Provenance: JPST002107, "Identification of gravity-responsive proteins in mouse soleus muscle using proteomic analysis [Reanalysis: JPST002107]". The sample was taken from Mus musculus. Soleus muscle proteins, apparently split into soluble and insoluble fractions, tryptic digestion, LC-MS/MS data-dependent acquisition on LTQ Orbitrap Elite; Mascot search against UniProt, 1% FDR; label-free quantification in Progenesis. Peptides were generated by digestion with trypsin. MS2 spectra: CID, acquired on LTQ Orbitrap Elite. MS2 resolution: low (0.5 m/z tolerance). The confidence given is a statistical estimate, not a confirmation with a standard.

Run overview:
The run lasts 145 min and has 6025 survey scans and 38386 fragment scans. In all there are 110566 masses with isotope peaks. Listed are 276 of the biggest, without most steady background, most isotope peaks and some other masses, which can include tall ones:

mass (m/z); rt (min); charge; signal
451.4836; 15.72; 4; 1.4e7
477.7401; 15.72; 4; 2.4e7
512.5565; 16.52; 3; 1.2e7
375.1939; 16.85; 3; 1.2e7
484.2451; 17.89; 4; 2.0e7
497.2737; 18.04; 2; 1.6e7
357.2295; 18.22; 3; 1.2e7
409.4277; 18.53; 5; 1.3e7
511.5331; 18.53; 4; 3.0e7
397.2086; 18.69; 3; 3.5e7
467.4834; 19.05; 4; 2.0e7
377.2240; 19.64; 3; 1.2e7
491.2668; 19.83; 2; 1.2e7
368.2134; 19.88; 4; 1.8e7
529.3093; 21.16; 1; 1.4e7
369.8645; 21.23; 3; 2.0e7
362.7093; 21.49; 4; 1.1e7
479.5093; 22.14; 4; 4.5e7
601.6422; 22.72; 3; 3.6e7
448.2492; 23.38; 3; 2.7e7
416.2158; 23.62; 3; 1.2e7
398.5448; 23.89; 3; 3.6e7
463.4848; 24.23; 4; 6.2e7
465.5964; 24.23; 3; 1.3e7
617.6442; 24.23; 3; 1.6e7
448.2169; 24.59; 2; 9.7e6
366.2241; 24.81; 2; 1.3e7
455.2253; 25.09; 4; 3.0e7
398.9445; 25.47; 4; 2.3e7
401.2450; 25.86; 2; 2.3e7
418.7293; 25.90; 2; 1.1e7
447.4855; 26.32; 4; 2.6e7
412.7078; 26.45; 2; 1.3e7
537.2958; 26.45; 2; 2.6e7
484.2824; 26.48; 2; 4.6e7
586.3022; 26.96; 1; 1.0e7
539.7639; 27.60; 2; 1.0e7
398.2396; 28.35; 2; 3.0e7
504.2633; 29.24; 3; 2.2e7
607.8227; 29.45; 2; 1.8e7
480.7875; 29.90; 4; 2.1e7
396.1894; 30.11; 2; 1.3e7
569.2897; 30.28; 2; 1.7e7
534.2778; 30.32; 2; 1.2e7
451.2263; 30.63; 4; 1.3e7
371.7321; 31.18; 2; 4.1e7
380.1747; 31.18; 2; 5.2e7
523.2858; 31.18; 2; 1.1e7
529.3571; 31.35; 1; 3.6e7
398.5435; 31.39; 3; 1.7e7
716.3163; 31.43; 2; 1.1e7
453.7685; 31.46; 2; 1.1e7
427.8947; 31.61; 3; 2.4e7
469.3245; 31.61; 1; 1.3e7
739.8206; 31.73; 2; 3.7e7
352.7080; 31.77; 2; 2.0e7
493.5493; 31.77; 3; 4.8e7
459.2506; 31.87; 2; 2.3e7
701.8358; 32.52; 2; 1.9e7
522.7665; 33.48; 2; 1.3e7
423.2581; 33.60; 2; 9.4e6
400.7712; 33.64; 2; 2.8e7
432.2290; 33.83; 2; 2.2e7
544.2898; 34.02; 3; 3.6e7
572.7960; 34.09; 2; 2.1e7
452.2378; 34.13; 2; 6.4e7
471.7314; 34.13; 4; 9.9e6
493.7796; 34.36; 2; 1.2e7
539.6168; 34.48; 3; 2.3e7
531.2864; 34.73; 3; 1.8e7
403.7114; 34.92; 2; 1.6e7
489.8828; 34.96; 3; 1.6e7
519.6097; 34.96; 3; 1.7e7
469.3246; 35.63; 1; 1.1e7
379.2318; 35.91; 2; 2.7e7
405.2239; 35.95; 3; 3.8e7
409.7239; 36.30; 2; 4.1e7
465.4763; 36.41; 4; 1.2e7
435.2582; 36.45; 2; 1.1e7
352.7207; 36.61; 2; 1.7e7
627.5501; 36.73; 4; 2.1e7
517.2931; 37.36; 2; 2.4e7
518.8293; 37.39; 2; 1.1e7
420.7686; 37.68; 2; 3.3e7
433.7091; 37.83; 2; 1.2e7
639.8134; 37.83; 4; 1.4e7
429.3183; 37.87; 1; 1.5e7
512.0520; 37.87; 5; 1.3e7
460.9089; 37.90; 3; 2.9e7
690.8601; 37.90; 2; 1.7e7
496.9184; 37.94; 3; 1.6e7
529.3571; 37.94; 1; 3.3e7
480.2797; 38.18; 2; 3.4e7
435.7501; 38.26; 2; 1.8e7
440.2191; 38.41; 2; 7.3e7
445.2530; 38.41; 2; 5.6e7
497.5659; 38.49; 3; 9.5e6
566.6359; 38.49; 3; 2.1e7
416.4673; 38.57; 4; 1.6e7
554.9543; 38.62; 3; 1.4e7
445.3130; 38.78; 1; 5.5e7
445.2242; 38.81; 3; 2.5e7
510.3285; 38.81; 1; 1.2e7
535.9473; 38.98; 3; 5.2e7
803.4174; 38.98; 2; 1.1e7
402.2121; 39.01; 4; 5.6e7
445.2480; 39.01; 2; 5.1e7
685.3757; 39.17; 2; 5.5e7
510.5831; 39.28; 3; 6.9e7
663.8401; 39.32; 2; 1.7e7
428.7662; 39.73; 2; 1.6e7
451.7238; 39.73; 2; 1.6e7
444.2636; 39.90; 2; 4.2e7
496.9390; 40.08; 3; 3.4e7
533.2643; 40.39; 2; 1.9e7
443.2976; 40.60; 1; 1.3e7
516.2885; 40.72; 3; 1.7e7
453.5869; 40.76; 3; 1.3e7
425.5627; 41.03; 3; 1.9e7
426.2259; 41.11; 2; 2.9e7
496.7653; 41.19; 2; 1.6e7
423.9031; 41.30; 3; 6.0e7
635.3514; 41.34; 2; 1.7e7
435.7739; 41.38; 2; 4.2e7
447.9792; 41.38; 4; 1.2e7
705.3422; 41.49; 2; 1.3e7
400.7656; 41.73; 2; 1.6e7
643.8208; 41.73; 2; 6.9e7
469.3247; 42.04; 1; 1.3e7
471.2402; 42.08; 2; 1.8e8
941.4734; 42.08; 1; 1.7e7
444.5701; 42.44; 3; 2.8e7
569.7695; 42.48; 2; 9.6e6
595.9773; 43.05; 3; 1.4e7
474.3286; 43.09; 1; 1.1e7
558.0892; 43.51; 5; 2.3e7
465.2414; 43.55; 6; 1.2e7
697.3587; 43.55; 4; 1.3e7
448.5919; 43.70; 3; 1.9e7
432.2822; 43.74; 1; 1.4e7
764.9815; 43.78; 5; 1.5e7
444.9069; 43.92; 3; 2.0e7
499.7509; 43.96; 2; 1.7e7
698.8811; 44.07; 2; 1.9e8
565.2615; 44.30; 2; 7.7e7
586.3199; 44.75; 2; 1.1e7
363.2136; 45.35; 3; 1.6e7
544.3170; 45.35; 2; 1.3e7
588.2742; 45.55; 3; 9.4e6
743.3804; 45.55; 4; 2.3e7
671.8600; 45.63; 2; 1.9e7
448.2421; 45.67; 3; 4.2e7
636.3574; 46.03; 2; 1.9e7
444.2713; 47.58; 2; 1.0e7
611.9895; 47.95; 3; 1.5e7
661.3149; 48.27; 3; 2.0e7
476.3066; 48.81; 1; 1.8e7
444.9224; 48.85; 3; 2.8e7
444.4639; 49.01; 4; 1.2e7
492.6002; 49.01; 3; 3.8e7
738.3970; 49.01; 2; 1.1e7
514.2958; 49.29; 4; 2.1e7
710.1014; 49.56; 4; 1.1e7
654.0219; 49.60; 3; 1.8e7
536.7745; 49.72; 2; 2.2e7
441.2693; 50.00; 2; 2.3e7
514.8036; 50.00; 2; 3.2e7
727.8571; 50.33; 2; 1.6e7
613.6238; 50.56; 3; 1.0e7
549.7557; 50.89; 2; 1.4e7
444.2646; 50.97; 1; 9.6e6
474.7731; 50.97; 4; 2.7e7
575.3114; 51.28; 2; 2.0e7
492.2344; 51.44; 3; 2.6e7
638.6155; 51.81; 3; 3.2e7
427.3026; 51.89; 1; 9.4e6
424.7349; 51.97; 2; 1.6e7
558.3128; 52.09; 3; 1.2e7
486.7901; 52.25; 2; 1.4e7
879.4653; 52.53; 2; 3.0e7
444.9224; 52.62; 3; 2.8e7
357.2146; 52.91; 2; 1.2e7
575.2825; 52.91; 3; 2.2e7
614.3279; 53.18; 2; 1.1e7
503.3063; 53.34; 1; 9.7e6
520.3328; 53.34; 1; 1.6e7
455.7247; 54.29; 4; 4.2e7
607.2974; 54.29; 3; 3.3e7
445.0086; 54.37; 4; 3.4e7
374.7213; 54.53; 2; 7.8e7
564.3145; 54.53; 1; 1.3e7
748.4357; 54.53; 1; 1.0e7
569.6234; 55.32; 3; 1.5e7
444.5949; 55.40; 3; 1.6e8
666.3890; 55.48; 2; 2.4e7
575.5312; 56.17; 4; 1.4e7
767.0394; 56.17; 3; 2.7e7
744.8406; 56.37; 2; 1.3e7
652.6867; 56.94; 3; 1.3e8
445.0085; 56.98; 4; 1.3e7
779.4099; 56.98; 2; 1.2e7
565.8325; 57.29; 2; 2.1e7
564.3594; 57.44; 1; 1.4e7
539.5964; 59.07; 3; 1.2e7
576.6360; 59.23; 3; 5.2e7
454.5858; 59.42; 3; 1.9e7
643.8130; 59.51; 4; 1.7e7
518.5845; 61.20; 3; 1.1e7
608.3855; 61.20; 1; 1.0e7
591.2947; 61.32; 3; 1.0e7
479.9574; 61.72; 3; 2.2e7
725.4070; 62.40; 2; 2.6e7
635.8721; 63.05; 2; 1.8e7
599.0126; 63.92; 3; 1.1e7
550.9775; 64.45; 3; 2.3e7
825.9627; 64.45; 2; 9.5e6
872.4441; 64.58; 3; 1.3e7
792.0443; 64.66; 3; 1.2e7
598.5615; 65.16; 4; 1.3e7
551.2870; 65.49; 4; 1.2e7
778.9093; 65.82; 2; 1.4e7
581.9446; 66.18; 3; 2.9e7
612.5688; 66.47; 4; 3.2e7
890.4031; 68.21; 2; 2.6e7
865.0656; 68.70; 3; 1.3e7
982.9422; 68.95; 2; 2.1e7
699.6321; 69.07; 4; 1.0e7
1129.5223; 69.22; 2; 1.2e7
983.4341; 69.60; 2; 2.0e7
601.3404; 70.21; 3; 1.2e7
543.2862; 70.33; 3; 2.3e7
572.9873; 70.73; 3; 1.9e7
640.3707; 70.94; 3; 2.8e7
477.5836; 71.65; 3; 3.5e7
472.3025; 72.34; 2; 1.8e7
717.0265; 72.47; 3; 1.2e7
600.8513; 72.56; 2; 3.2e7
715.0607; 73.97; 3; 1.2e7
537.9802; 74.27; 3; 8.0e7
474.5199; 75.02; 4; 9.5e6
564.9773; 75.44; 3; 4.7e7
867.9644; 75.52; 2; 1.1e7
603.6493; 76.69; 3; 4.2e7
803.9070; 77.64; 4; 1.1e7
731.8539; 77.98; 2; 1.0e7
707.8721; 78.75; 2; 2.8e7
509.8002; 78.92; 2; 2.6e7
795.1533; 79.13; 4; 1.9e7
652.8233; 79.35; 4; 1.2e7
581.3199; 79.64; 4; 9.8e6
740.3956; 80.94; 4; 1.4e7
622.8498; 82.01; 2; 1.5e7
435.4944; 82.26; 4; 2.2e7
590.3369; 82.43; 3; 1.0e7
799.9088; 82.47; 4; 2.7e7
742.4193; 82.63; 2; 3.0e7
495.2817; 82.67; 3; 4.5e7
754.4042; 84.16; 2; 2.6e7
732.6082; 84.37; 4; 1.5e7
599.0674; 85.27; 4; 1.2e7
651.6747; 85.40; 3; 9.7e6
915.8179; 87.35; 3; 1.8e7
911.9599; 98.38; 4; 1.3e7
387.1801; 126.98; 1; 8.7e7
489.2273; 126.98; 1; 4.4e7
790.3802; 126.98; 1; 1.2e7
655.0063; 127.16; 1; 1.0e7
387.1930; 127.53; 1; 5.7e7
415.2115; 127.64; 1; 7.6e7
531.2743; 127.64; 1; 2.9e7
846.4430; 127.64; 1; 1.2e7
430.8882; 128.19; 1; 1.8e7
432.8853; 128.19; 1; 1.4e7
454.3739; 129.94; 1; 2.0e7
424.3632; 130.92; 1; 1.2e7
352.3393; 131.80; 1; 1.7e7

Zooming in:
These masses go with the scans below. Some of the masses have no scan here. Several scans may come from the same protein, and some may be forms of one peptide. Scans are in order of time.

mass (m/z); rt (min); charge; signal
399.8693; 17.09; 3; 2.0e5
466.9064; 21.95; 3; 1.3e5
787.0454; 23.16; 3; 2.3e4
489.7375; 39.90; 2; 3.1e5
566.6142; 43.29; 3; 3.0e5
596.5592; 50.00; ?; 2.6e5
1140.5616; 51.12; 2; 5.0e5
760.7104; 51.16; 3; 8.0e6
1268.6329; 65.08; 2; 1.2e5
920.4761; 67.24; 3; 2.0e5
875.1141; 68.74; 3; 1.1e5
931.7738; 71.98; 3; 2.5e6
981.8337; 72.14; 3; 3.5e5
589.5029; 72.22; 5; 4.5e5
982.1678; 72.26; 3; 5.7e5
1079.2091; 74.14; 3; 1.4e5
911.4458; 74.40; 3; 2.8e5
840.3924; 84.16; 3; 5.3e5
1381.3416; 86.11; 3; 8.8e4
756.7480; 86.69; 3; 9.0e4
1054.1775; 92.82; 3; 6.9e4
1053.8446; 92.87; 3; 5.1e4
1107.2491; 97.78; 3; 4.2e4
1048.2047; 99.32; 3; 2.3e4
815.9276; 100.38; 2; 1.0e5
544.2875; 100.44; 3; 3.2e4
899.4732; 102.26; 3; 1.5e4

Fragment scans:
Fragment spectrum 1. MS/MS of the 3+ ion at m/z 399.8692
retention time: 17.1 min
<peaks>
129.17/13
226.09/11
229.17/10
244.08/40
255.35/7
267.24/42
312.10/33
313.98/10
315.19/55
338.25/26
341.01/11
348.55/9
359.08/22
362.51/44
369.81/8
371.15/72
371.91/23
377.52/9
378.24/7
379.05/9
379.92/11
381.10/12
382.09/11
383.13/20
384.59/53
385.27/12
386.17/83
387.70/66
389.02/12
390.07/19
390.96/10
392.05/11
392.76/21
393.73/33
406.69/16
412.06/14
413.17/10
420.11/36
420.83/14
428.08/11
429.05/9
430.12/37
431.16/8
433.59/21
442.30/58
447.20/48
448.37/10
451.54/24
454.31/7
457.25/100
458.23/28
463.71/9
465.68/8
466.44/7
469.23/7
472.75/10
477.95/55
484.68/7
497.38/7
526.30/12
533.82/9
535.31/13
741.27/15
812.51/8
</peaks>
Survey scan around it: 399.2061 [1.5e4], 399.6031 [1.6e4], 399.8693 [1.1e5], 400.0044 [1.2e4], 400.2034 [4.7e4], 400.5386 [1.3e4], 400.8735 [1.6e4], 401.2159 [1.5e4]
Matched peaks: 442.30 is y7(2+) | 315.19 is b3 | 477.95 is y8(2+) | 384.59 is y6(2+) | 244.08 is b2 | 430.12 is b4 | 393.73 is b7(2+) | 412.06 is y3 or b4-H2O | 129.17 is a1 or y1-H2O | 526.30 is b9(2+) | 226.09 is b2-H2O | 431.16 is b4 isotope
Match: (+57.02)-VSADAREQHK (weak)
From: Creatine kinase S-type, mitochondrial (Ckmt2, Q6P8J7), if the peptide is right

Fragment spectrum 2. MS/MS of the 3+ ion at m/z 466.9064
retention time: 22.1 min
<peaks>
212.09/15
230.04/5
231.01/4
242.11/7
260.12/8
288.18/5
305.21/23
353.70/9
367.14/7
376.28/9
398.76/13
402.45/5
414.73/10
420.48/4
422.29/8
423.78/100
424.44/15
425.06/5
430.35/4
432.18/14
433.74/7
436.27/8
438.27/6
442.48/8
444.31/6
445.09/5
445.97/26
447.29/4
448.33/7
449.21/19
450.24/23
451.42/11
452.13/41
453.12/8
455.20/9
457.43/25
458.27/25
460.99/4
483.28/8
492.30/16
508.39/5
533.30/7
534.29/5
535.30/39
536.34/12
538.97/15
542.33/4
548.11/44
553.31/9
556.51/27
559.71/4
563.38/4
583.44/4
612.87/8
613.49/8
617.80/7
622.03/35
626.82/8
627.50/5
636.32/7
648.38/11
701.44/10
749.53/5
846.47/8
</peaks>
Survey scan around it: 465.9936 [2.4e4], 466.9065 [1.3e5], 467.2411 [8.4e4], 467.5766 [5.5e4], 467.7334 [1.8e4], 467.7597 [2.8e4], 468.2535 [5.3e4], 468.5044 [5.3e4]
Matched peaks: 423.78 is y8(2+) | 548.11 is b9(2+) | 535.30 is b4-H2O | 622.03 is y11(2+) | 556.51 is y10(2+) | 305.21 is y3 | 492.30 is y9(2+) | 538.97 is b9-H2O(2+) | 536.34 is b4-H2O isotope | 648.38 is y6 | 553.31 is b4 | 376.28 is b6(2+) | 260.12 is a2 | 626.82 is b11(2+) | 846.47 is y8 | 433.74 is b7(2+) | 533.30 is y5 | 749.53 is y7 | 583.44 is b10(2+)
Match: (+57.02)-VMKHPTDLDASK (moderate) / VM(+57.02)KHPTDLDASK (very weak) / VMK(+57.02)HPTDLDASK (very weak)
From: Creatine kinase S-type, mitochondrial (Ckmt2, Q6P8J7), if the peptide is right

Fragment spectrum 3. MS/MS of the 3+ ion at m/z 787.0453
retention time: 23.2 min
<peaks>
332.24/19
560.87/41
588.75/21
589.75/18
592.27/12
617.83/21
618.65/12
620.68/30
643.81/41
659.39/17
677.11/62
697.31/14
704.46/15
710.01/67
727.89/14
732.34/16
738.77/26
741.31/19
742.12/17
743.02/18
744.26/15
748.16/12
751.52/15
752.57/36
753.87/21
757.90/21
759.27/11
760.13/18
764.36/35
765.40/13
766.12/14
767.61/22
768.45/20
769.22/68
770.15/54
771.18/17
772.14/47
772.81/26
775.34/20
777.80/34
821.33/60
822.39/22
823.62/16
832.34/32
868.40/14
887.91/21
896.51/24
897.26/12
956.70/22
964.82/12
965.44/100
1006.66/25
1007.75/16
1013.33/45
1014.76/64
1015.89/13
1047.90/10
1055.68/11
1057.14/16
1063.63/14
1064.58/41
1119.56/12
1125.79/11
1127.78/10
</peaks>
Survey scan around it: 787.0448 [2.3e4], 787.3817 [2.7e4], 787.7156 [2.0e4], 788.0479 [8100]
Matched peaks: 965.44 is y17(2+) | 710.01 is y19(3+) | 1014.76 is y18(2+) | 677.11 is b11(2+) or y18(3+) | 821.33 is y8 | 1013.33 is b18(2+) | 643.81 is y17(3+) | 764.36 is y7 | 832.34 is y15(2+) | 620.68 is b10(2+) | 896.51 is y16(2+) | 822.39 is y8 isotope | 617.83 is y12(2+) | 332.24 is b3 | 697.31 is b6 | 765.40 is y7 isotope | 1119.56 is y11
Match: TMVVHEK(+57.02)QDDLGKGGNEESTK (very weak) / TMVVHEKQDDLGK(+57.02)GGNEESTK (very weak) / TMVVHEKQD(+57.02)DLGKGGNEESTK (very weak)
From: Superoxide dismutase [Cu-Zn] (Sod1, P08228), if the peptide is right

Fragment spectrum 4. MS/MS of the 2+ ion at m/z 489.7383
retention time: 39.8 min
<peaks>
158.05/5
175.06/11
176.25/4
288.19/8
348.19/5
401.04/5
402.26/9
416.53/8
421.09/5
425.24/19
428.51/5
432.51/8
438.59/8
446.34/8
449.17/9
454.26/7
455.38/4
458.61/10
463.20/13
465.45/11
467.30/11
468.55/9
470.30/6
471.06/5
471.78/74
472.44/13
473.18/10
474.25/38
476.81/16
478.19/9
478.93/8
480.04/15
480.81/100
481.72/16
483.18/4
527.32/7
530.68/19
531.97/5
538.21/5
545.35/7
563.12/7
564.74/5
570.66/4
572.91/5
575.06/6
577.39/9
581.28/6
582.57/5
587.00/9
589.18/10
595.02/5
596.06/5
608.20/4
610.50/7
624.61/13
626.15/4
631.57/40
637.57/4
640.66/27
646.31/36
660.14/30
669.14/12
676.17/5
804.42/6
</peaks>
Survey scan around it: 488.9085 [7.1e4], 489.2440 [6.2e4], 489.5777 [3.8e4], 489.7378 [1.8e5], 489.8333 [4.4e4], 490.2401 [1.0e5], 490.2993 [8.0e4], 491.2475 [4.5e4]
Matched peaks: 480.81 is precursor-H2O(2+) | 631.57 is y5 | 425.24 is y7(2+) | 175.06 is y1 | 402.26 is y3 | 449.17 is b4 | 577.39 is b5 | 288.19 is y2 | 804.42 is b7 | 348.19 is b3
Match: (+42.01)-SSMTQNLR (moderate)
From: Acyl-coenzyme A thioesterase 13 (Acot13, Q9CQR4), if the peptide is right

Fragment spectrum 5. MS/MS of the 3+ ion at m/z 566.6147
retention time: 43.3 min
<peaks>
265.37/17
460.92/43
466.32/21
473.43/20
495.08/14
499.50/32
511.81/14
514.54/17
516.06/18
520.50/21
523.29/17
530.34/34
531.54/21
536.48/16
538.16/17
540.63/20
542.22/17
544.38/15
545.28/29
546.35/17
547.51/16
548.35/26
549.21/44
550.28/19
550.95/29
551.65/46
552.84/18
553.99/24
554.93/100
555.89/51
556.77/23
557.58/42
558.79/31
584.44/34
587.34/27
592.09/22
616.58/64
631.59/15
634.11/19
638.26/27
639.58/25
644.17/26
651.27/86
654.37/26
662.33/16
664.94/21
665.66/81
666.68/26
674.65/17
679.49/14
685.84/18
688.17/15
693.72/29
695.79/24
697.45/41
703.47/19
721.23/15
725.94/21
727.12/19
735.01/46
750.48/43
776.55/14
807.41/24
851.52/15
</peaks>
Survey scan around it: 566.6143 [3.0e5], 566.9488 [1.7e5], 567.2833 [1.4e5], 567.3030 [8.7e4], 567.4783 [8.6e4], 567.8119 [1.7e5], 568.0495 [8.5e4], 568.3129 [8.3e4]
Matched peaks: nothing assigned
Match: not identified

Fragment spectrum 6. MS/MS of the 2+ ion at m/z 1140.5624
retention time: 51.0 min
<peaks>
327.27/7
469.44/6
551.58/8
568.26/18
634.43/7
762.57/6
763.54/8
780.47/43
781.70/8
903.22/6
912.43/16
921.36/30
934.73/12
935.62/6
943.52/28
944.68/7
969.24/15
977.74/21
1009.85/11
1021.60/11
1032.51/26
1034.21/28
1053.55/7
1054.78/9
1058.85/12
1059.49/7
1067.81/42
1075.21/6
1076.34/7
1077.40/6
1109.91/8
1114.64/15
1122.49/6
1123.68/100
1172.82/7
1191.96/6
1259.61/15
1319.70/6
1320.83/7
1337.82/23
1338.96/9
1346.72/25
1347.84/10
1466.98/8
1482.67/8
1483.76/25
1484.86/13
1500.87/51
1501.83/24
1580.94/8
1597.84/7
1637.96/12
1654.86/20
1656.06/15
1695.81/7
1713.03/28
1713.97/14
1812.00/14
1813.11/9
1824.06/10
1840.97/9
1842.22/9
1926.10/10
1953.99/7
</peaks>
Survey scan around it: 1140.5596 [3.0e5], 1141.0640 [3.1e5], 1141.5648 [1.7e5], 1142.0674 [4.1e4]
Matched peaks: 1500.87 is b13 | 780.47 is y7 | 1067.81 is b19(2+) | 921.36 is y16(2+) | 1713.03 is b15 | 943.52 is y8 | 1034.21 is y18(2+) | 1346.72 is y12 | 1483.76 is y13 | 1501.83 is b13 isotope | 1337.82 is b12 | 977.74 is y17(2+) | 1654.86 is y15 | 568.26 is y5 | 1259.61 is y11 | 1656.06 is y15 isotope | 1713.97 is b15 isotope | 1812.00 is b16 | 1484.86 is y13 isotope | 934.73 is b8 | 1021.60 is b9 | 1347.84 is y12 isotope | 1926.10 is b17 | 1840.97 is y16 | 1813.11 is b16 isotope | 1338.96 is b12 isotope | 1482.67 is b13-H2O | 763.54 is y7-NH3 | 1695.81 is b15-NH3 | 1320.83 is b12-NH3 | 1953.99 is y17 | 1172.82 is y10 | 1053.55 is y9-H2O | 327.27 is b3 | 944.68 is y8 isotope | 469.44 is y4 | 1319.70 is b12-H2O | 762.57 is y7-H2O | 935.62 is b8 isotope
Match: NVIIWGNHSSTQYPDVNHAK (very strong)
From: Malate dehydrogenase, cytoplasmic (Mdh1, P14152)

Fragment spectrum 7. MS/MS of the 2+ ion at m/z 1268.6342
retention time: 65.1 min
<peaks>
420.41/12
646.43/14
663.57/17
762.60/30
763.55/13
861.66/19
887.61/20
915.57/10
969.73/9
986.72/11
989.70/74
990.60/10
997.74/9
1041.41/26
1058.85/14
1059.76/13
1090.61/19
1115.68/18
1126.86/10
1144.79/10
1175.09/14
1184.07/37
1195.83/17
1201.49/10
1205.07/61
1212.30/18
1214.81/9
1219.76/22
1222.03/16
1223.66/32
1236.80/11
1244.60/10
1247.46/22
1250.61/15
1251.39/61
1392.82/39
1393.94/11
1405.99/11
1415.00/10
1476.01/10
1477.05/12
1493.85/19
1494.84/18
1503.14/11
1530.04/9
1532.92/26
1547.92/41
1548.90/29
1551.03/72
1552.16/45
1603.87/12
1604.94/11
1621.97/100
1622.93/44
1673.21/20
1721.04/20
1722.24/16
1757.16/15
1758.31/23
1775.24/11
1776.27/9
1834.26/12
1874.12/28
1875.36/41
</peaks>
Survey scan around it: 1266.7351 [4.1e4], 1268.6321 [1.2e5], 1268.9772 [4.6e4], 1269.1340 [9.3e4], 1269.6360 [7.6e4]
Matched peaks: 1621.97 is y14 | 989.70 is y8 | 1551.03 is y13 | 1552.16 is y13 isotope | 1622.93 is y14 isotope | 1547.92 is b15 | 1392.82 is y11 | 1184.07 is y21(2+) | 762.60 is y6 | 1548.90 is b15 isotope | 1874.12 is b18 | 1532.92 is y13-H2O | 1041.41 is y18(2+) | 1721.04 is y15 | 887.61 is a9 | 861.66 is y7 | 1493.85 is y12 | 1090.61 is y19(2+) | 1115.68 is b21(2+) | 1494.84 is y12 isotope | 1212.30 is y22(2+) | 1195.83 is b22(2+) | 663.57 is y5 | 1722.24 is y15 isotope | 646.43 is y5-NH3 | 763.55 is y6 isotope | 1834.26 is y16 | 420.41 is y3 | 986.72 is b10 | 1393.94 is y11 isotope | 990.60 is y8 isotope | 1144.79 is b12 | 915.57 is b9 | 997.74 is y17(2+)
Match: LGGEVSC(+57.02)LVAGTKC(+57.02)DKVVQDLC(+57.02)K (very strong)
From: Electron transfer flavoprotein subunit alpha, mitochondrial (Etfa, Q99LC5)

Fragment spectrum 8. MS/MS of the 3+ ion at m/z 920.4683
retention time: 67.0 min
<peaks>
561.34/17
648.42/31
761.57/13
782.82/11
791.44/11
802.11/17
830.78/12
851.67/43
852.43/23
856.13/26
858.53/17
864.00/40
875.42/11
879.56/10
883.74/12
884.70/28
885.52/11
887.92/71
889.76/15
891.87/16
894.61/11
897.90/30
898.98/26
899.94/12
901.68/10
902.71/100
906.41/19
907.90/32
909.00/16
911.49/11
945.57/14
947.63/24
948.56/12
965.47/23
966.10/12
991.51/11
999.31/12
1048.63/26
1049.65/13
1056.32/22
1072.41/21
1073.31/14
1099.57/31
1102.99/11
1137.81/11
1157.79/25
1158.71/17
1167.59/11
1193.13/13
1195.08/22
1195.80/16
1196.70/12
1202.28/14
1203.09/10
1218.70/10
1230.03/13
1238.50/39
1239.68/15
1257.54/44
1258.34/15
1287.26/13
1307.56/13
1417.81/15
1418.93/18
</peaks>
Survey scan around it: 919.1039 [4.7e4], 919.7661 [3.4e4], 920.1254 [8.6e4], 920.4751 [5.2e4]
Matched peaks: 887.92 is y23(3+) | 1257.54 is b22(2+) | 851.67 is y14(2+) | 864.00 is y22(3+) | 1238.50 is y21(2+) | 907.90 is b16(2+) | 965.47 is y16(2+) or b17(2+) | 1195.08 is y20(2+) | 1072.41 is y18(2+) | 802.11 is b14(2+) | 1417.81 is y12 | 945.57 is y8 | 1193.13 is b21(2+)
Match: VALSNMN(+0.98)VIDRKPYPDDENLVEVK (weak) / VALSN(+0.98)MNVIDRKPYPDDENLVEVK (very weak)
From: Puromycin-sensitive aminopeptidase (Npepps, Q11011), if the peptide is right

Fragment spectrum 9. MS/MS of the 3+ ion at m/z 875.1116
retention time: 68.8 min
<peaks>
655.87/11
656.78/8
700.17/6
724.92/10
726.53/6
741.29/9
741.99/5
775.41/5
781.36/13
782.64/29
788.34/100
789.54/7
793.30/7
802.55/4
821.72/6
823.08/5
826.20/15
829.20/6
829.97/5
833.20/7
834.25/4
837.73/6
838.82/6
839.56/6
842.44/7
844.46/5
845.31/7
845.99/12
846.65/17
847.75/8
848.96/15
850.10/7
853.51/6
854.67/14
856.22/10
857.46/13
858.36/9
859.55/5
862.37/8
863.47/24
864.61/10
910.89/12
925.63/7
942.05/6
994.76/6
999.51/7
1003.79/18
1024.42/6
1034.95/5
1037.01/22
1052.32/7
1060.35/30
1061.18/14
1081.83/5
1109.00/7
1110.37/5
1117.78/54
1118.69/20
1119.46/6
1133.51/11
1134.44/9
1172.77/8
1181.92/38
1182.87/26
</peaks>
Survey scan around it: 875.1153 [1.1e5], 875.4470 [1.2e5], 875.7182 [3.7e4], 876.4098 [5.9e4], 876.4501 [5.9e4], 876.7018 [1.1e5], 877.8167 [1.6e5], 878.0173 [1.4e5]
Matched peaks: 788.34 is b19(3+) or y19(3+) | 1117.78 is y18(2+) | 1181.92 is b19(2+) or y19(2+) | 1060.35 is y17(2+) | 1003.79 is y16(2+) | 826.20 is y20(3+) | 781.36 is y13(2+) | 845.99 is y14(2+) | 910.89 is y15(2+) | 724.92 is y12(2+)
Match: FIKDNWEELHN(+0.98)RYQGGFLISR (weak) / FIKDNWEELHNRYQ(+0.98)GGFLISR (very weak) / FIKDNWEELHNRYQGGFLISR with an M+1 precursor (very weak)
From: Puromycin-sensitive aminopeptidase (Npepps, Q11011)

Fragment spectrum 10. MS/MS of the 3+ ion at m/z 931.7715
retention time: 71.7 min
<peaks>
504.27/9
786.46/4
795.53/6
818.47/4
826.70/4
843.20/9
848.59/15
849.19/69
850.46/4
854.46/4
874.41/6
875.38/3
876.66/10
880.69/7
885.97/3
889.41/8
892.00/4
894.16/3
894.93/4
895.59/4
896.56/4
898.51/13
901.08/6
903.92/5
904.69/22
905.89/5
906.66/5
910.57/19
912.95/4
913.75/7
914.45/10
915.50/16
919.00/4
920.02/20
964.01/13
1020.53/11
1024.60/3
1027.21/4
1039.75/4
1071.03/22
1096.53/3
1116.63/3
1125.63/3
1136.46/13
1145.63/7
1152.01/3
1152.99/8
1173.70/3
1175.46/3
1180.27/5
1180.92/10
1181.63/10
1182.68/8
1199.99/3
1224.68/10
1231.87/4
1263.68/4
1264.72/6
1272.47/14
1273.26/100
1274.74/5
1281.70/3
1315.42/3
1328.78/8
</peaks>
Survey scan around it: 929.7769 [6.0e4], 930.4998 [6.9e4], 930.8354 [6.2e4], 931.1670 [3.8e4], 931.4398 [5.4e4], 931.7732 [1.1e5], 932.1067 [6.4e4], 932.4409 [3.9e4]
Matched peaks: 1273.26 is y23(2+) | 849.19 is y23(3+) | 1071.03 is y19(2+) | 910.57 is y8 | 1136.46 is b21-H2O(2+) | 964.01 is y17(2+) | 1020.53 is y18(2+) | 1181.63 is y11 | 1180.92 is y21(2+) | 1224.68 is y22(2+) | 504.27 is y4 | 1152.99 is y20(2+) | 1182.68 is y11 isotope | 1145.63 is b21(2+) | 795.53 is y7
Match: M(+15.99)TPSGYTLDQC(+57.02)IQTGVDN(+0.98)PGHPFIK (weak) / M(+15.99)TPSGYTLDQ(+0.98)C(+57.02)IQTGVDNPGHPFIK (very weak) / M(+15.99)TPSGYTLDQC(+57.02)IQ(+0.98)TGVDNPGHPFIK (very weak)
From: Creatine kinase S-type, mitochondrial (Ckmt2, Q6P8J7)

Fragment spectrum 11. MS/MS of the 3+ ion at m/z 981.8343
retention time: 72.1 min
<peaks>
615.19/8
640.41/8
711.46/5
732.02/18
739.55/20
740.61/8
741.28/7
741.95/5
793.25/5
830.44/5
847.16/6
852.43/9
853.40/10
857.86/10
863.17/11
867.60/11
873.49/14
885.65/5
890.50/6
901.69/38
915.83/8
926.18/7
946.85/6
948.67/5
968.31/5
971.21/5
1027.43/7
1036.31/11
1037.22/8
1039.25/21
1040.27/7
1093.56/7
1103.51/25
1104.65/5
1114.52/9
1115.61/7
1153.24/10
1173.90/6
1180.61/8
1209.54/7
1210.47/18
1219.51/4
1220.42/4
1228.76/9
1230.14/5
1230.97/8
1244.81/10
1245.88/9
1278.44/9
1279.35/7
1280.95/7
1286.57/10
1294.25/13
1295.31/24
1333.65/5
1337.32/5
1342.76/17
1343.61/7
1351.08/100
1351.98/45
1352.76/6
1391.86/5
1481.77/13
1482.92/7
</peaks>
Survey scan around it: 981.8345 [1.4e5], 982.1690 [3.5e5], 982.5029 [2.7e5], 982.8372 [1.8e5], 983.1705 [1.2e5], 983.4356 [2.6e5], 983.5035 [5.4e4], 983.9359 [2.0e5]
Matched peaks: 1351.08 is b22(2+) | 901.69 is y22(3+) | 1103.51 is y18(2+) | 1039.25 is y17(2+) | 739.55 is b6 | 732.02 is y12(2+) | 873.49 is y7 | 1481.77 is b12 | 1294.25 is b21(2+) | 1036.31 is b17(2+) | 863.17 is b21(3+) | 867.60 is b7 | 1244.81 is b20(2+) | 1278.44 is y21(2+) | 1228.76 is y10 | 615.19 is y10(2+) | 740.61 is b6 isotope | 640.41 is b5 | 926.18 is y15(2+) | 1482.92 is b12 isotope | 1093.56 is b9 | 711.46 is a6 | 1391.86 is y11
Match: LQFHNVKPEC(+57.02)LDAYNKIC(+57.02)QEVLPK (very strong)
From: Protein NipSnap homolog 2 (Nipsnap2, O55126)

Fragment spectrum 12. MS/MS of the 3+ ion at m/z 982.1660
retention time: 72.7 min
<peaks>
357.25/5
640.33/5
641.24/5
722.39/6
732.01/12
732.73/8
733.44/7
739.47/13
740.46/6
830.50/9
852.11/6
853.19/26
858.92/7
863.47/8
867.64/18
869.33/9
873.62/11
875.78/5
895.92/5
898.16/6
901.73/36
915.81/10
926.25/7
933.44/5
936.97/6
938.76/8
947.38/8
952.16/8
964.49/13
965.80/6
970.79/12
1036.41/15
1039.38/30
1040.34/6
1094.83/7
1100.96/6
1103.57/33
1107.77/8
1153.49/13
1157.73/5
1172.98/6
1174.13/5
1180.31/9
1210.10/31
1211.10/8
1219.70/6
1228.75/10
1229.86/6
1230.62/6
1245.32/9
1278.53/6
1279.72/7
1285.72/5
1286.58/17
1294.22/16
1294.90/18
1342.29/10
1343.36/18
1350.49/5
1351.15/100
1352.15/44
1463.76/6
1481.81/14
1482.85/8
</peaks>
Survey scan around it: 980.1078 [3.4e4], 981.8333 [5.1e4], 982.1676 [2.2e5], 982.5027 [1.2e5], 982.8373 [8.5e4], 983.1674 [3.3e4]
Compared with scan 11, the neutral mass is about 1.00 Da heavier. Shared peaks include scan 11's b6, b7, b12, b17(2+), b22(2+), y7, y17(2+) and y18(2+).
Matched peaks: 1351.15 is b22(2+) | 1103.57 is y18(2+) | 1210.10 is y20(2+) | 1039.38 is y17(2+) | 853.19 is y21(3+) | 1294.90 is b21(2+) | 867.64 is b7 | 1036.41 is b17(2+) | 1481.81 is b12 | 1153.49 is y19(2+) | 964.49 is b8 | 739.47 is b6 | 873.62 is y7 | 1342.29 is b22-H2O(2+) | 915.81 is b15(2+) | 830.50 is b20(3+) | 1245.32 is b20(2+) | 1482.85 is b12 isotope | 1107.77 is b18-H2O(2+) | 722.39 is b6-NH3 | 740.46 is b6 isotope | 640.33 is b5 | 1285.72 is b21-H2O(2+)
Match: LQFHNVKPEC(+57.02)LDAYN(+0.98)KIC(+57.02)QEVLPK (moderate)
From: Protein NipSnap homolog 2 (Nipsnap2, O55126), if the peptide is right

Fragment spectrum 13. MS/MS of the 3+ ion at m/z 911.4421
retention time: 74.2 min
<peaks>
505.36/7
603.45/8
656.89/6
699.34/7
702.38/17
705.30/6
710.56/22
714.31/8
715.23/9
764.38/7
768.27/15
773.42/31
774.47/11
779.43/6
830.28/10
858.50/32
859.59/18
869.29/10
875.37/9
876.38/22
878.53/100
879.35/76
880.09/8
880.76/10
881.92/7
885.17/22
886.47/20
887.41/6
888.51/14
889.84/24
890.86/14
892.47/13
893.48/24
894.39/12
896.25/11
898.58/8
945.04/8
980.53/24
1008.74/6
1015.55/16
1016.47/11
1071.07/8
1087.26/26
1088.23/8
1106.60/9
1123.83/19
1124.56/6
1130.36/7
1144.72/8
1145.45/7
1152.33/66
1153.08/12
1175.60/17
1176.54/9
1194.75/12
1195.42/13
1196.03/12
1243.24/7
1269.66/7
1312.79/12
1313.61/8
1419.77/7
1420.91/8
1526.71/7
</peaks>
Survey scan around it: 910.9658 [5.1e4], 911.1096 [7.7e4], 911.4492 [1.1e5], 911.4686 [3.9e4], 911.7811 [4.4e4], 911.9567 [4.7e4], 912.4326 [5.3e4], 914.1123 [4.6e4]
Matched peaks: 858.50 is b16(2+) | 773.42 is y7 | 1087.26 is y19(2+) | 980.53 is b10 | 876.38 is y15(2+) | 710.56 is y12(2+) or b20(3+) | 886.47 is y8 | 1175.60 is y10 | 702.38 is y6 | 1015.55 is y9 | 1195.42 is y21(2+) | 1016.47 is y9 isotope | 774.47 is y7 isotope | 830.28 is y22(3+) | 715.23 is b8 | 1176.54 is y10 isotope | 945.04 is y16(2+) | 603.45 is y5 | 1420.91 is y12 isotope | 1144.72 is y20(2+) | 1419.77 is y12 | 656.89 is b13(2+) | 887.41 is y8 isotope | 705.30 is b14(2+)
Match: SGVVTDGVKHSMNPFC(+57.02)EIAVEEAVR with an M+1 precursor (very weak) / SGVVTDGVKHSMN(+0.98)PFC(+57.02)EIAVEEAVR (very weak)
From: Electron transfer flavoprotein subunit beta (Etfb, Q9DCW4), if the peptide is right

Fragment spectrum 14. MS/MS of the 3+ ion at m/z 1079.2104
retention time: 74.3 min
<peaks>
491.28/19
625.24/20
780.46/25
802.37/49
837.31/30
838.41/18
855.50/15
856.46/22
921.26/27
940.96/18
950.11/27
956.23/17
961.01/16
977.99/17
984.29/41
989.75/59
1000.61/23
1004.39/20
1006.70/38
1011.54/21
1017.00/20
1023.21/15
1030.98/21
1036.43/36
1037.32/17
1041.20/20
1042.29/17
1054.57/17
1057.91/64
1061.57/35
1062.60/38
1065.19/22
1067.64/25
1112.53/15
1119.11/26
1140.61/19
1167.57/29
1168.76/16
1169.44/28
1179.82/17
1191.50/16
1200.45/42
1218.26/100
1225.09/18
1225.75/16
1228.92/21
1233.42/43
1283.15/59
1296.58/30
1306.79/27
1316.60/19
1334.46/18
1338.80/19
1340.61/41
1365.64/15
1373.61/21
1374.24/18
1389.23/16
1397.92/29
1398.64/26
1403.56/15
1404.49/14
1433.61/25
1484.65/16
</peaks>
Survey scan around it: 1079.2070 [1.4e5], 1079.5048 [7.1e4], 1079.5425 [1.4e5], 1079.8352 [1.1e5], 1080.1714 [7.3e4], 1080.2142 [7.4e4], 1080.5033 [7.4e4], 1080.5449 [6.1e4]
Matched peaks: 989.75 is y26(3+) | 1283.15 is y22(2+) | 1233.42 is y21(2+) | 1200.45 is b22(2+) | 1340.61 is y23(2+) | 1062.60 is y18(2+) | 837.31 is y7 | 1397.92 is y24(2+) | 1169.44 is y20(2+) | 1433.61 is y25(2+) | 1000.61 is y8 | 856.46 is y15(2+) | 625.24 is y5 | 1004.39 is b19(2+) | 1338.80 is b13 | 1316.60 is y11 | 838.41 is y7 isotope | 1054.57 is b20(2+) | 1225.75 is b12 | 1112.53 is b11 or y19(2+) | 1403.56 is y12 | 1404.49 is y12 isotope
Match: LGVTADDVKNVIIWGNHSSTQYPDVNH(+57.02)AK (weak) / LGVTADDVKNVIIWGNHSSTQYPD(+57.02)VNHAK (very weak) / LGVTADDVKNVIIWGNHSSTQYPDVNHAK(+57.02) (very weak)
From: Malate dehydrogenase, cytoplasmic (Mdh1, P14152), if the peptide is right

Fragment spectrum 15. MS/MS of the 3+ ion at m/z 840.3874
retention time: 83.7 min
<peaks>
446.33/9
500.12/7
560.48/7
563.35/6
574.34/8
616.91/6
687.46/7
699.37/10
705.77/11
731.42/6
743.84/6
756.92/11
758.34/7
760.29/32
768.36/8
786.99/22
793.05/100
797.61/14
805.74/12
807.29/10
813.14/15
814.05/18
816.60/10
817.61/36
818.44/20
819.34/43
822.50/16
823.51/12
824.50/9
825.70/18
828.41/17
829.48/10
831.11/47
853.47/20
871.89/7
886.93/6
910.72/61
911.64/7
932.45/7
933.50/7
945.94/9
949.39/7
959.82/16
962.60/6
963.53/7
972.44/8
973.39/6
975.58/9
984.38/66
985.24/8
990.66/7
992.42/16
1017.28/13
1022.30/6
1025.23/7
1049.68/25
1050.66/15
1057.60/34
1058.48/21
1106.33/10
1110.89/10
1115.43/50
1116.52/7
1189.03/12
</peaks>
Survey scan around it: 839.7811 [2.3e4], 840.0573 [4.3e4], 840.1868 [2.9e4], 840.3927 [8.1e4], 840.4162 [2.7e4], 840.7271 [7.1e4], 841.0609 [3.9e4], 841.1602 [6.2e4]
Matched peaks: nothing assigned
Match: not identified

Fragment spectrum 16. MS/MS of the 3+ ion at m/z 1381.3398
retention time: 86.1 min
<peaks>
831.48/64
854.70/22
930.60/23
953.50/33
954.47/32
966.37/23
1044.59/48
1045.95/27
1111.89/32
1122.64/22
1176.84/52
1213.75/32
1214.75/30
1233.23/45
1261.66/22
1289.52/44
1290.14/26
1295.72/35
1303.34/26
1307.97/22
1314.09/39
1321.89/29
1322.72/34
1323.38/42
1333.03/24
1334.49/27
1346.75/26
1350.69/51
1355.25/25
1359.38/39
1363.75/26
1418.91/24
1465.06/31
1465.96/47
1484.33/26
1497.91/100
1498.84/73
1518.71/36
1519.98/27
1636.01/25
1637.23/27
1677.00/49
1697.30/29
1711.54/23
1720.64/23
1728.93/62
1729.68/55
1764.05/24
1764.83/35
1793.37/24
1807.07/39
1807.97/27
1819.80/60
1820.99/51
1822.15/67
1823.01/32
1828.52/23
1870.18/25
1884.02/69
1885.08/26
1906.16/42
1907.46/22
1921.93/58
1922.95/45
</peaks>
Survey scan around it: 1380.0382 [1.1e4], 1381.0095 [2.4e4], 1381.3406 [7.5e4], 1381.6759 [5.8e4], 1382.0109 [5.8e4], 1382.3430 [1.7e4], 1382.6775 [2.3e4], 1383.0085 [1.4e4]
Matched peaks: 1497.91 is b14 | 1498.84 is b14 isotope | 831.48 is y7 | 1921.93 is y18 | 1350.69 is b13 | 1677.00 is y15 | 1044.59 is y9 | 1233.23 is b23(2+) | 1922.95 is y18 isotope | 1289.52 is y11 | 1906.16 is b18 | 1807.07 is b17 | 1518.71 is y13 | 1295.72 is y35(3+) | 1322.72 is y24(2+) | 953.50 is b18(2+) | 1213.75 is b12 | 1465.06 is y26(2+) | 1214.75 is b12 isotope | 1807.97 is b17 isotope | 1303.34 is b25-H2O(2+) | 1636.01 is y29(2+) | 1793.37 is y32(2+) | 1764.05 is y16 | 1828.52 is y33(2+) | 930.60 is y8 | 854.70 is b16(2+) | 1261.66 is b24(2+)
Match: AADEVAEGKLNDHFPLVVWQTGSGTQTNMNVNEVISNR with an M+1 precursor (very weak) / AADEVAEGKLNDHFPLVVWQTGSGTQ(+0.98)TNMNVNEVISNR (very weak) / AADEVAEGKLNDHFPLVVWQ(+0.98)TGSGTQTNMNVNEVISNR (very weak) / AADEVAEGKLN(+0.98)DHFPLVVWQTGSGTQTNMNVNEVISNR (very weak)
From: Fumarate hydratase, mitochondrial (Fh, P97807), if the peptide is right

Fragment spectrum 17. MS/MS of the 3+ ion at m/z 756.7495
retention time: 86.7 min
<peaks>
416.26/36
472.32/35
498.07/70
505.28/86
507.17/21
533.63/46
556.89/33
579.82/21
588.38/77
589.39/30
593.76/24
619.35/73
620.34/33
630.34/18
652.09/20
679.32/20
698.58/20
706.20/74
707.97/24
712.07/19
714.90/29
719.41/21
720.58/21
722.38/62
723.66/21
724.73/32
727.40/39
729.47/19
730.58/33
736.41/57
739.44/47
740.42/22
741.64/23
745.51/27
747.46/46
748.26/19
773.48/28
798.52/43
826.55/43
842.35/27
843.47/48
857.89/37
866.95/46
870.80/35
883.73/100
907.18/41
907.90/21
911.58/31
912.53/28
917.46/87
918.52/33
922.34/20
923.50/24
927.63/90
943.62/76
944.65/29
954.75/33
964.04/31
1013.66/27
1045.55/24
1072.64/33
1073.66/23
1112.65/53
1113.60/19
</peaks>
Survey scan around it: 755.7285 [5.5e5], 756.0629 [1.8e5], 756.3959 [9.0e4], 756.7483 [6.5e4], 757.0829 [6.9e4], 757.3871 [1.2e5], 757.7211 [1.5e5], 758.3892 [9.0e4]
Matched peaks: 588.38 is y6 | 943.62 is y9 | 736.41 is y14(2+) | 798.52 is b7 | 727.40 is b6 | 416.26 is y4 | 1072.64 is y10 | 911.58 is b8 | 589.39 is y6 isotope | 944.65 is y9 isotope | 773.48 is y7 | 593.76 is y11(2+) | 1073.66 is y10 isotope | 679.32 is y13(2+)
Match: REVENVAITALEGLK(+57.02)GDLAGR (moderate) / REVENVAITALEGLKGD(+57.02)LAGR (very weak)
From: Creatine kinase S-type, mitochondrial (Ckmt2, Q6P8J7), if the peptide is right

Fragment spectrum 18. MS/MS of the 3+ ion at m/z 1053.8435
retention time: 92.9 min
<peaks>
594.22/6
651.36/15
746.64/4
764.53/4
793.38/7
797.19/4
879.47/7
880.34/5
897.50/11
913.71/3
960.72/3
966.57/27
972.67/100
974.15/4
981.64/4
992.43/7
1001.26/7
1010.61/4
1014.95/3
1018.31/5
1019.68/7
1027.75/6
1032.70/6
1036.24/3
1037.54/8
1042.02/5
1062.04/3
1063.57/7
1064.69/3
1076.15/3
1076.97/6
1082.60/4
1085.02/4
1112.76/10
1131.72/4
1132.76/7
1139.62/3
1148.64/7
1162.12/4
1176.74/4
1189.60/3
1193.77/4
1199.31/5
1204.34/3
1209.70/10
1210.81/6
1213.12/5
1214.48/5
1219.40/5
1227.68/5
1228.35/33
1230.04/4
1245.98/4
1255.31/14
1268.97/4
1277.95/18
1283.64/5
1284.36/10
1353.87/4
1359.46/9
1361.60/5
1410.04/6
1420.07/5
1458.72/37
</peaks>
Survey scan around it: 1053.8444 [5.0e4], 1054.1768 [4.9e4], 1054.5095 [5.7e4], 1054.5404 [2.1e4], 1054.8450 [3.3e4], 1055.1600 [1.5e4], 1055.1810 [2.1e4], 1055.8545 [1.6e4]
Matched peaks: 972.67 is y27(3+) | 1228.35 is y23(2+) | 966.57 is y27-H2O(3+) | 1277.95 is y24(2+) | 651.36 is y6 | 1255.31 is b23(2+) | 1112.76 is y21(2+) | 1359.46 is y25(2+) | 1037.54 is b9 | 1063.57 is y10 | 879.47 is y8 | 1283.64 is b24(2+) | 880.34 is y8 isotope | 764.53 is y7 | 1176.74 is y11 | 1064.69 is y10 isotope | 1062.04 is y20(2+)
Match: MLPTYVC(+57.02)ATPDGTEKGDFLALDLGGTNFR (very strong)
From: Hexokinase-2 (Hk2, O08528)

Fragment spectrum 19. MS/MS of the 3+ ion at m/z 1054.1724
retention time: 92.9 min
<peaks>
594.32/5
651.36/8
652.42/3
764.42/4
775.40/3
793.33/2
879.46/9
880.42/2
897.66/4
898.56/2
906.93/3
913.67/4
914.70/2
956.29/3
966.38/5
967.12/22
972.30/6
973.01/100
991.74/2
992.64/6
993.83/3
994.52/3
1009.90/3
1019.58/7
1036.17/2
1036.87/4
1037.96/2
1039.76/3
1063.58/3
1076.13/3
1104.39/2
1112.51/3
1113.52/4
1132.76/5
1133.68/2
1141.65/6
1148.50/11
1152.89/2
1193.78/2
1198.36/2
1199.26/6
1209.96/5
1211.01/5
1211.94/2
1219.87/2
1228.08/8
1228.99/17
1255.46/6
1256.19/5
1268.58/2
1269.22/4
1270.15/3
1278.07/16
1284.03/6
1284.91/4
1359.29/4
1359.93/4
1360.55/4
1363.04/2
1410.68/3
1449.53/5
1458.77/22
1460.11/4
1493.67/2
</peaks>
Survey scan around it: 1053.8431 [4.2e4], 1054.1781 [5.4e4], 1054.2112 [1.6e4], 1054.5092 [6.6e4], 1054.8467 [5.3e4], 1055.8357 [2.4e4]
Matched peaks: nothing assigned
Match: no peptide assigned

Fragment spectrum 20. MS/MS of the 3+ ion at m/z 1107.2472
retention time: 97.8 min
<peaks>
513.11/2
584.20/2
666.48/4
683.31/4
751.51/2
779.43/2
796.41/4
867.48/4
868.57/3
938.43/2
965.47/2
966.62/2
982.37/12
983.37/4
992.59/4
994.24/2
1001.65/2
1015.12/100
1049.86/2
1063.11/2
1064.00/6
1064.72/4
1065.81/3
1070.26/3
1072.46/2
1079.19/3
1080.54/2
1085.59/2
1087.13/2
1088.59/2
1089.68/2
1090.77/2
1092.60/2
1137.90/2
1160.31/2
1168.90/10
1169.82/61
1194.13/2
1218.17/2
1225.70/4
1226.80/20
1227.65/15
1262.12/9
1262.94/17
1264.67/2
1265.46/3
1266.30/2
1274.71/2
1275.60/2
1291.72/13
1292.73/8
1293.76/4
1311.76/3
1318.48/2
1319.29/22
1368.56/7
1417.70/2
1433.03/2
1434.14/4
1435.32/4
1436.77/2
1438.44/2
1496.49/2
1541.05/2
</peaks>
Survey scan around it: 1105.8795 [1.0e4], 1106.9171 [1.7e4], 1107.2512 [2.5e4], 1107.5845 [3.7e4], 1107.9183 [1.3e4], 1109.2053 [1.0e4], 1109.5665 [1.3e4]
Matched peaks: 1015.12 is y17(2+) | 1169.82 is y20(2+) | 1319.29 is y23(2+) | 1226.80 is y21(2+) | 1262.94 is y22(2+) | 1291.72 is b12 | 982.37 is b9 | 1292.73 is b12 isotope | 1064.72 is y18(2+) | 867.48 is b8 | 983.37 is b9 isotope | 683.31 is b6 | 796.41 is b7 | 868.57 is b8 isotope | 584.20 is b5
Match: LVNQEVLADPLVPPQ(+0.98)LTIKDFYM(+15.99)TDSISR (weak)
From: NADH-ubiquinone oxidoreductase 75 kDa subunit, mitochondrial (Ndufs1, Q91VD9), if the peptide is right

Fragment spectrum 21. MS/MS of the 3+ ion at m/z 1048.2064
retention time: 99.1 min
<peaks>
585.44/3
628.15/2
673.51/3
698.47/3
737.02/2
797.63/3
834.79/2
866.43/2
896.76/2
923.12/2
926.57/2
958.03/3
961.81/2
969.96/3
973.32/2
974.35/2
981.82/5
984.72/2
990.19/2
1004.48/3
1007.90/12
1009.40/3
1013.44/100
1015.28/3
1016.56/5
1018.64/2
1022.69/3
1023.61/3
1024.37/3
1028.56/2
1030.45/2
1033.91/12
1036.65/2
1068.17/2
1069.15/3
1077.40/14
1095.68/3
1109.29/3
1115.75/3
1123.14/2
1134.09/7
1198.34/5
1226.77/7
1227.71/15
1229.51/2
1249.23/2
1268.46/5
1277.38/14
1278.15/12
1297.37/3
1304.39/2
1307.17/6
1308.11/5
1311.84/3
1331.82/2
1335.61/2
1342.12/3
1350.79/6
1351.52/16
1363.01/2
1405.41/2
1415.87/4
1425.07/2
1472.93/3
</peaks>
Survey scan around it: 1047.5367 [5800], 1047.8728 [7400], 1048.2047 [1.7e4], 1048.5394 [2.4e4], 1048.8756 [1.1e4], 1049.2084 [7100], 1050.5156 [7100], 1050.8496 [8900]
Matched peaks: 1077.40 is y20(2+) | 1277.38 is y24(2+) | 1033.91 is y19(2+) | 1226.77 is y23(2+) | 1350.79 is y25(2+) | 1198.34 is y22(2+) | 1311.84 is y12 | 797.63 is y7 | 585.44 is y5 | 698.47 is y6 | 673.51 is b7-H2O | 896.76 is y8
Match: VTNGAFTGEISPGMIKDLGATWVVLGHSER (very strong)
From: Triosephosphate isomerase (Tpi1, P17751)

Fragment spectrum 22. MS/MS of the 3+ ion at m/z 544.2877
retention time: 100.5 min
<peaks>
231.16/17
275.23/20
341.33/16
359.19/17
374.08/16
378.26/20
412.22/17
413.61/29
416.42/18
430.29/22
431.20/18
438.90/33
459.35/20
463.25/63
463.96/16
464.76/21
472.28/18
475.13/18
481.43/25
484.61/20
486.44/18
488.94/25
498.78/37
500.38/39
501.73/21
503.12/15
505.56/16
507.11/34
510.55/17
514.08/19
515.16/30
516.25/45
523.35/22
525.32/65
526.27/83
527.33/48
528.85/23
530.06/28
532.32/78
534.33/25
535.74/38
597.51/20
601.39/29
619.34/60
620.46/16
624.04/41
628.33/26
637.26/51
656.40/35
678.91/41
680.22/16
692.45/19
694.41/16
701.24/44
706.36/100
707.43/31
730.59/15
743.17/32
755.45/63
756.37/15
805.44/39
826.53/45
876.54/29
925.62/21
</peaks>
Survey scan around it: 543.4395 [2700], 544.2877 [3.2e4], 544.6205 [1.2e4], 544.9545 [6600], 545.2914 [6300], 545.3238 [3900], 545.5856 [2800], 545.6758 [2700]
Matched peaks: 706.36 is y6 | 525.32 is b6-H2O | 755.45 is b8 | 463.25 is b10(2+) | 619.34 is y5 | 637.26 is y12(2+) | 826.53 is b9 | 701.24 is y14(2+) | 678.91 is b14(2+) | 805.44 is y7 | 656.40 is b7 | 507.11 is b11(2+) | 438.90 is y8(2+) | 743.17 is b15(2+) | 707.43 is y6 isotope | 876.54 is y8 | 601.39 is y11(2+) or y5-H2O | 925.62 is b10 | 378.26 is b8(2+) | 275.23 is y2 | 359.19 is b4 | 231.16 is b2 | 412.22 is b5-H2O | 620.46 is y5 isotope | 756.37 is b8 isotope
Match: DDGAAILVAVSNMVQK (very strong)
From: NADH-ubiquinone oxidoreductase 75 kDa subunit, mitochondrial (Ndufs1, Q91VD9)

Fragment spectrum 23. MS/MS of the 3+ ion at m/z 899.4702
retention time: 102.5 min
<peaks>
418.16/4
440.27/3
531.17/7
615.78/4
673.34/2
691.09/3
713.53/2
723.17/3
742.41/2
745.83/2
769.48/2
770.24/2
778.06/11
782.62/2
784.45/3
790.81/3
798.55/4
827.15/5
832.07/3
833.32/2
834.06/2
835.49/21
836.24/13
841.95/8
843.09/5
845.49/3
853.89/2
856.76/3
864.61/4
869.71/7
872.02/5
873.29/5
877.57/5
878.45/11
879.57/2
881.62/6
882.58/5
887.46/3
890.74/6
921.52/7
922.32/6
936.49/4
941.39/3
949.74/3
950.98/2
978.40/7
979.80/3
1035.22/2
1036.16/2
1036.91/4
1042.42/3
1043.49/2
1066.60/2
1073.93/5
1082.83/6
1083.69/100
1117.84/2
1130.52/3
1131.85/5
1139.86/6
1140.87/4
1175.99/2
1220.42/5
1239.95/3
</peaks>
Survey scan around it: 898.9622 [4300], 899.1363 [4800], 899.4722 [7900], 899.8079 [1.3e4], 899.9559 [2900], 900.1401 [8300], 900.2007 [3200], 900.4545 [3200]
Matched peaks: 1083.69 is y19(2+) | 878.45 is y15(2+) | 531.17 is b4 | 418.16 is b3 | 941.39 is b8 | 673.34 is y11(2+)
Match: C(+57.02)PC(+57.02)LPLLSPSLLDVPC(+57.02)RLN(+0.98)EITK (very weak)
From: Glycogen debranching enzyme (Agl, F8VPN4), if the peptide is right

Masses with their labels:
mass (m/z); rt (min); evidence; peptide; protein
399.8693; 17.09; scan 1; (+57.02)-VSADAREQHK (uncertain); Ckmt2, if the peptide is right
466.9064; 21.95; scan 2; (+57.02)-VMKHPTDLDASK (uncertain); Ckmt2, if the peptide is right
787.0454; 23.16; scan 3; TMVVHEK(+57.02)QDDLGKGGNEESTK (only a guess); Sod1, if the peptide is right
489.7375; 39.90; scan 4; (+42.01)-SSMTQNLR (uncertain); Acot13, if the peptide is right
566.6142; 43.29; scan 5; no label; -
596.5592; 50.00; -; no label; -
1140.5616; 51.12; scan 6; NVIIWGNHSSTQYPDVNHAK; Mdh1
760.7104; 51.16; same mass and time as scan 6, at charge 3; NVIIWGNHSSTQYPDVNHAK; Mdh1
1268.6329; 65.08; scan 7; LGGEVSC(+57.02)LVAGTKC(+57.02)DKVVQDLC(+57.02)K; Etfa
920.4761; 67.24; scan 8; VALSNMN(+0.98)VIDRKPYPDDENLVEVK (only a guess); Npepps, if the peptide is right
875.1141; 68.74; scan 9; FIKDNWEELHN(+0.98)RYQGGFLISR (modification uncertain); Npepps
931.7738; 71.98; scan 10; M(+15.99)TPSGYTLDQC(+57.02)IQTGVDN(+0.98)PGHPFIK (site uncertain); Ckmt2
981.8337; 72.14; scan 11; LQFHNVKPEC(+57.02)LDAYNKIC(+57.02)QEVLPK; Nipsnap2
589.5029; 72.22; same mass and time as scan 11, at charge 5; LQFHNVKPEC(+57.02)LDAYNKIC(+57.02)QEVLPK; Nipsnap2
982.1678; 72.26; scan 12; LQFHNVKPEC(+57.02)LDAYN(+0.98)KIC(+57.02)QEVLPK (uncertain); Nipsnap2, if the peptide is right
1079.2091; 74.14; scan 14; LGVTADDVKNVIIWGNHSSTQYPDVNH(+57.02)AK (uncertain); Mdh1, if the peptide is right
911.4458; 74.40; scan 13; SGVVTDGVKHSMNPFC(+57.02)EIAVEEAVR with an M+1 precursor (only a guess); Etfb, if the peptide is right
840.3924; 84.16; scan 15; no label; -
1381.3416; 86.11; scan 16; AADEVAEGKLNDHFPLVVWQTGSGTQTNMNVNEVISNR with an M+1 precursor (only a guess); Fh, if the peptide is right
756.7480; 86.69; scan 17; REVENVAITALEGLK(+57.02)GDLAGR (uncertain); Ckmt2, if the peptide is right
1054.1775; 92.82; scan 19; no label; -
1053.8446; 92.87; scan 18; MLPTYVC(+57.02)ATPDGTEKGDFLALDLGGTNFR; Hk2
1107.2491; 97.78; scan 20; LVNQEVLADPLVPPQ(+0.98)LTIKDFYM(+15.99)TDSISR (only a guess); Ndufs1, if the peptide is right
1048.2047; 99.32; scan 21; VTNGAFTGEISPGMIKDLGATWVVLGHSER; Tpi1
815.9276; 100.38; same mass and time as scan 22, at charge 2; DDGAAILVAVSNMVQK; Ndufs1
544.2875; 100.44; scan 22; DDGAAILVAVSNMVQK; Ndufs1
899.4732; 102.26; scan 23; C(+57.02)PC(+57.02)LPLLSPSLLDVPC(+57.02)RLN(+0.98)EITK (only a guess); Agl, if the peptide is right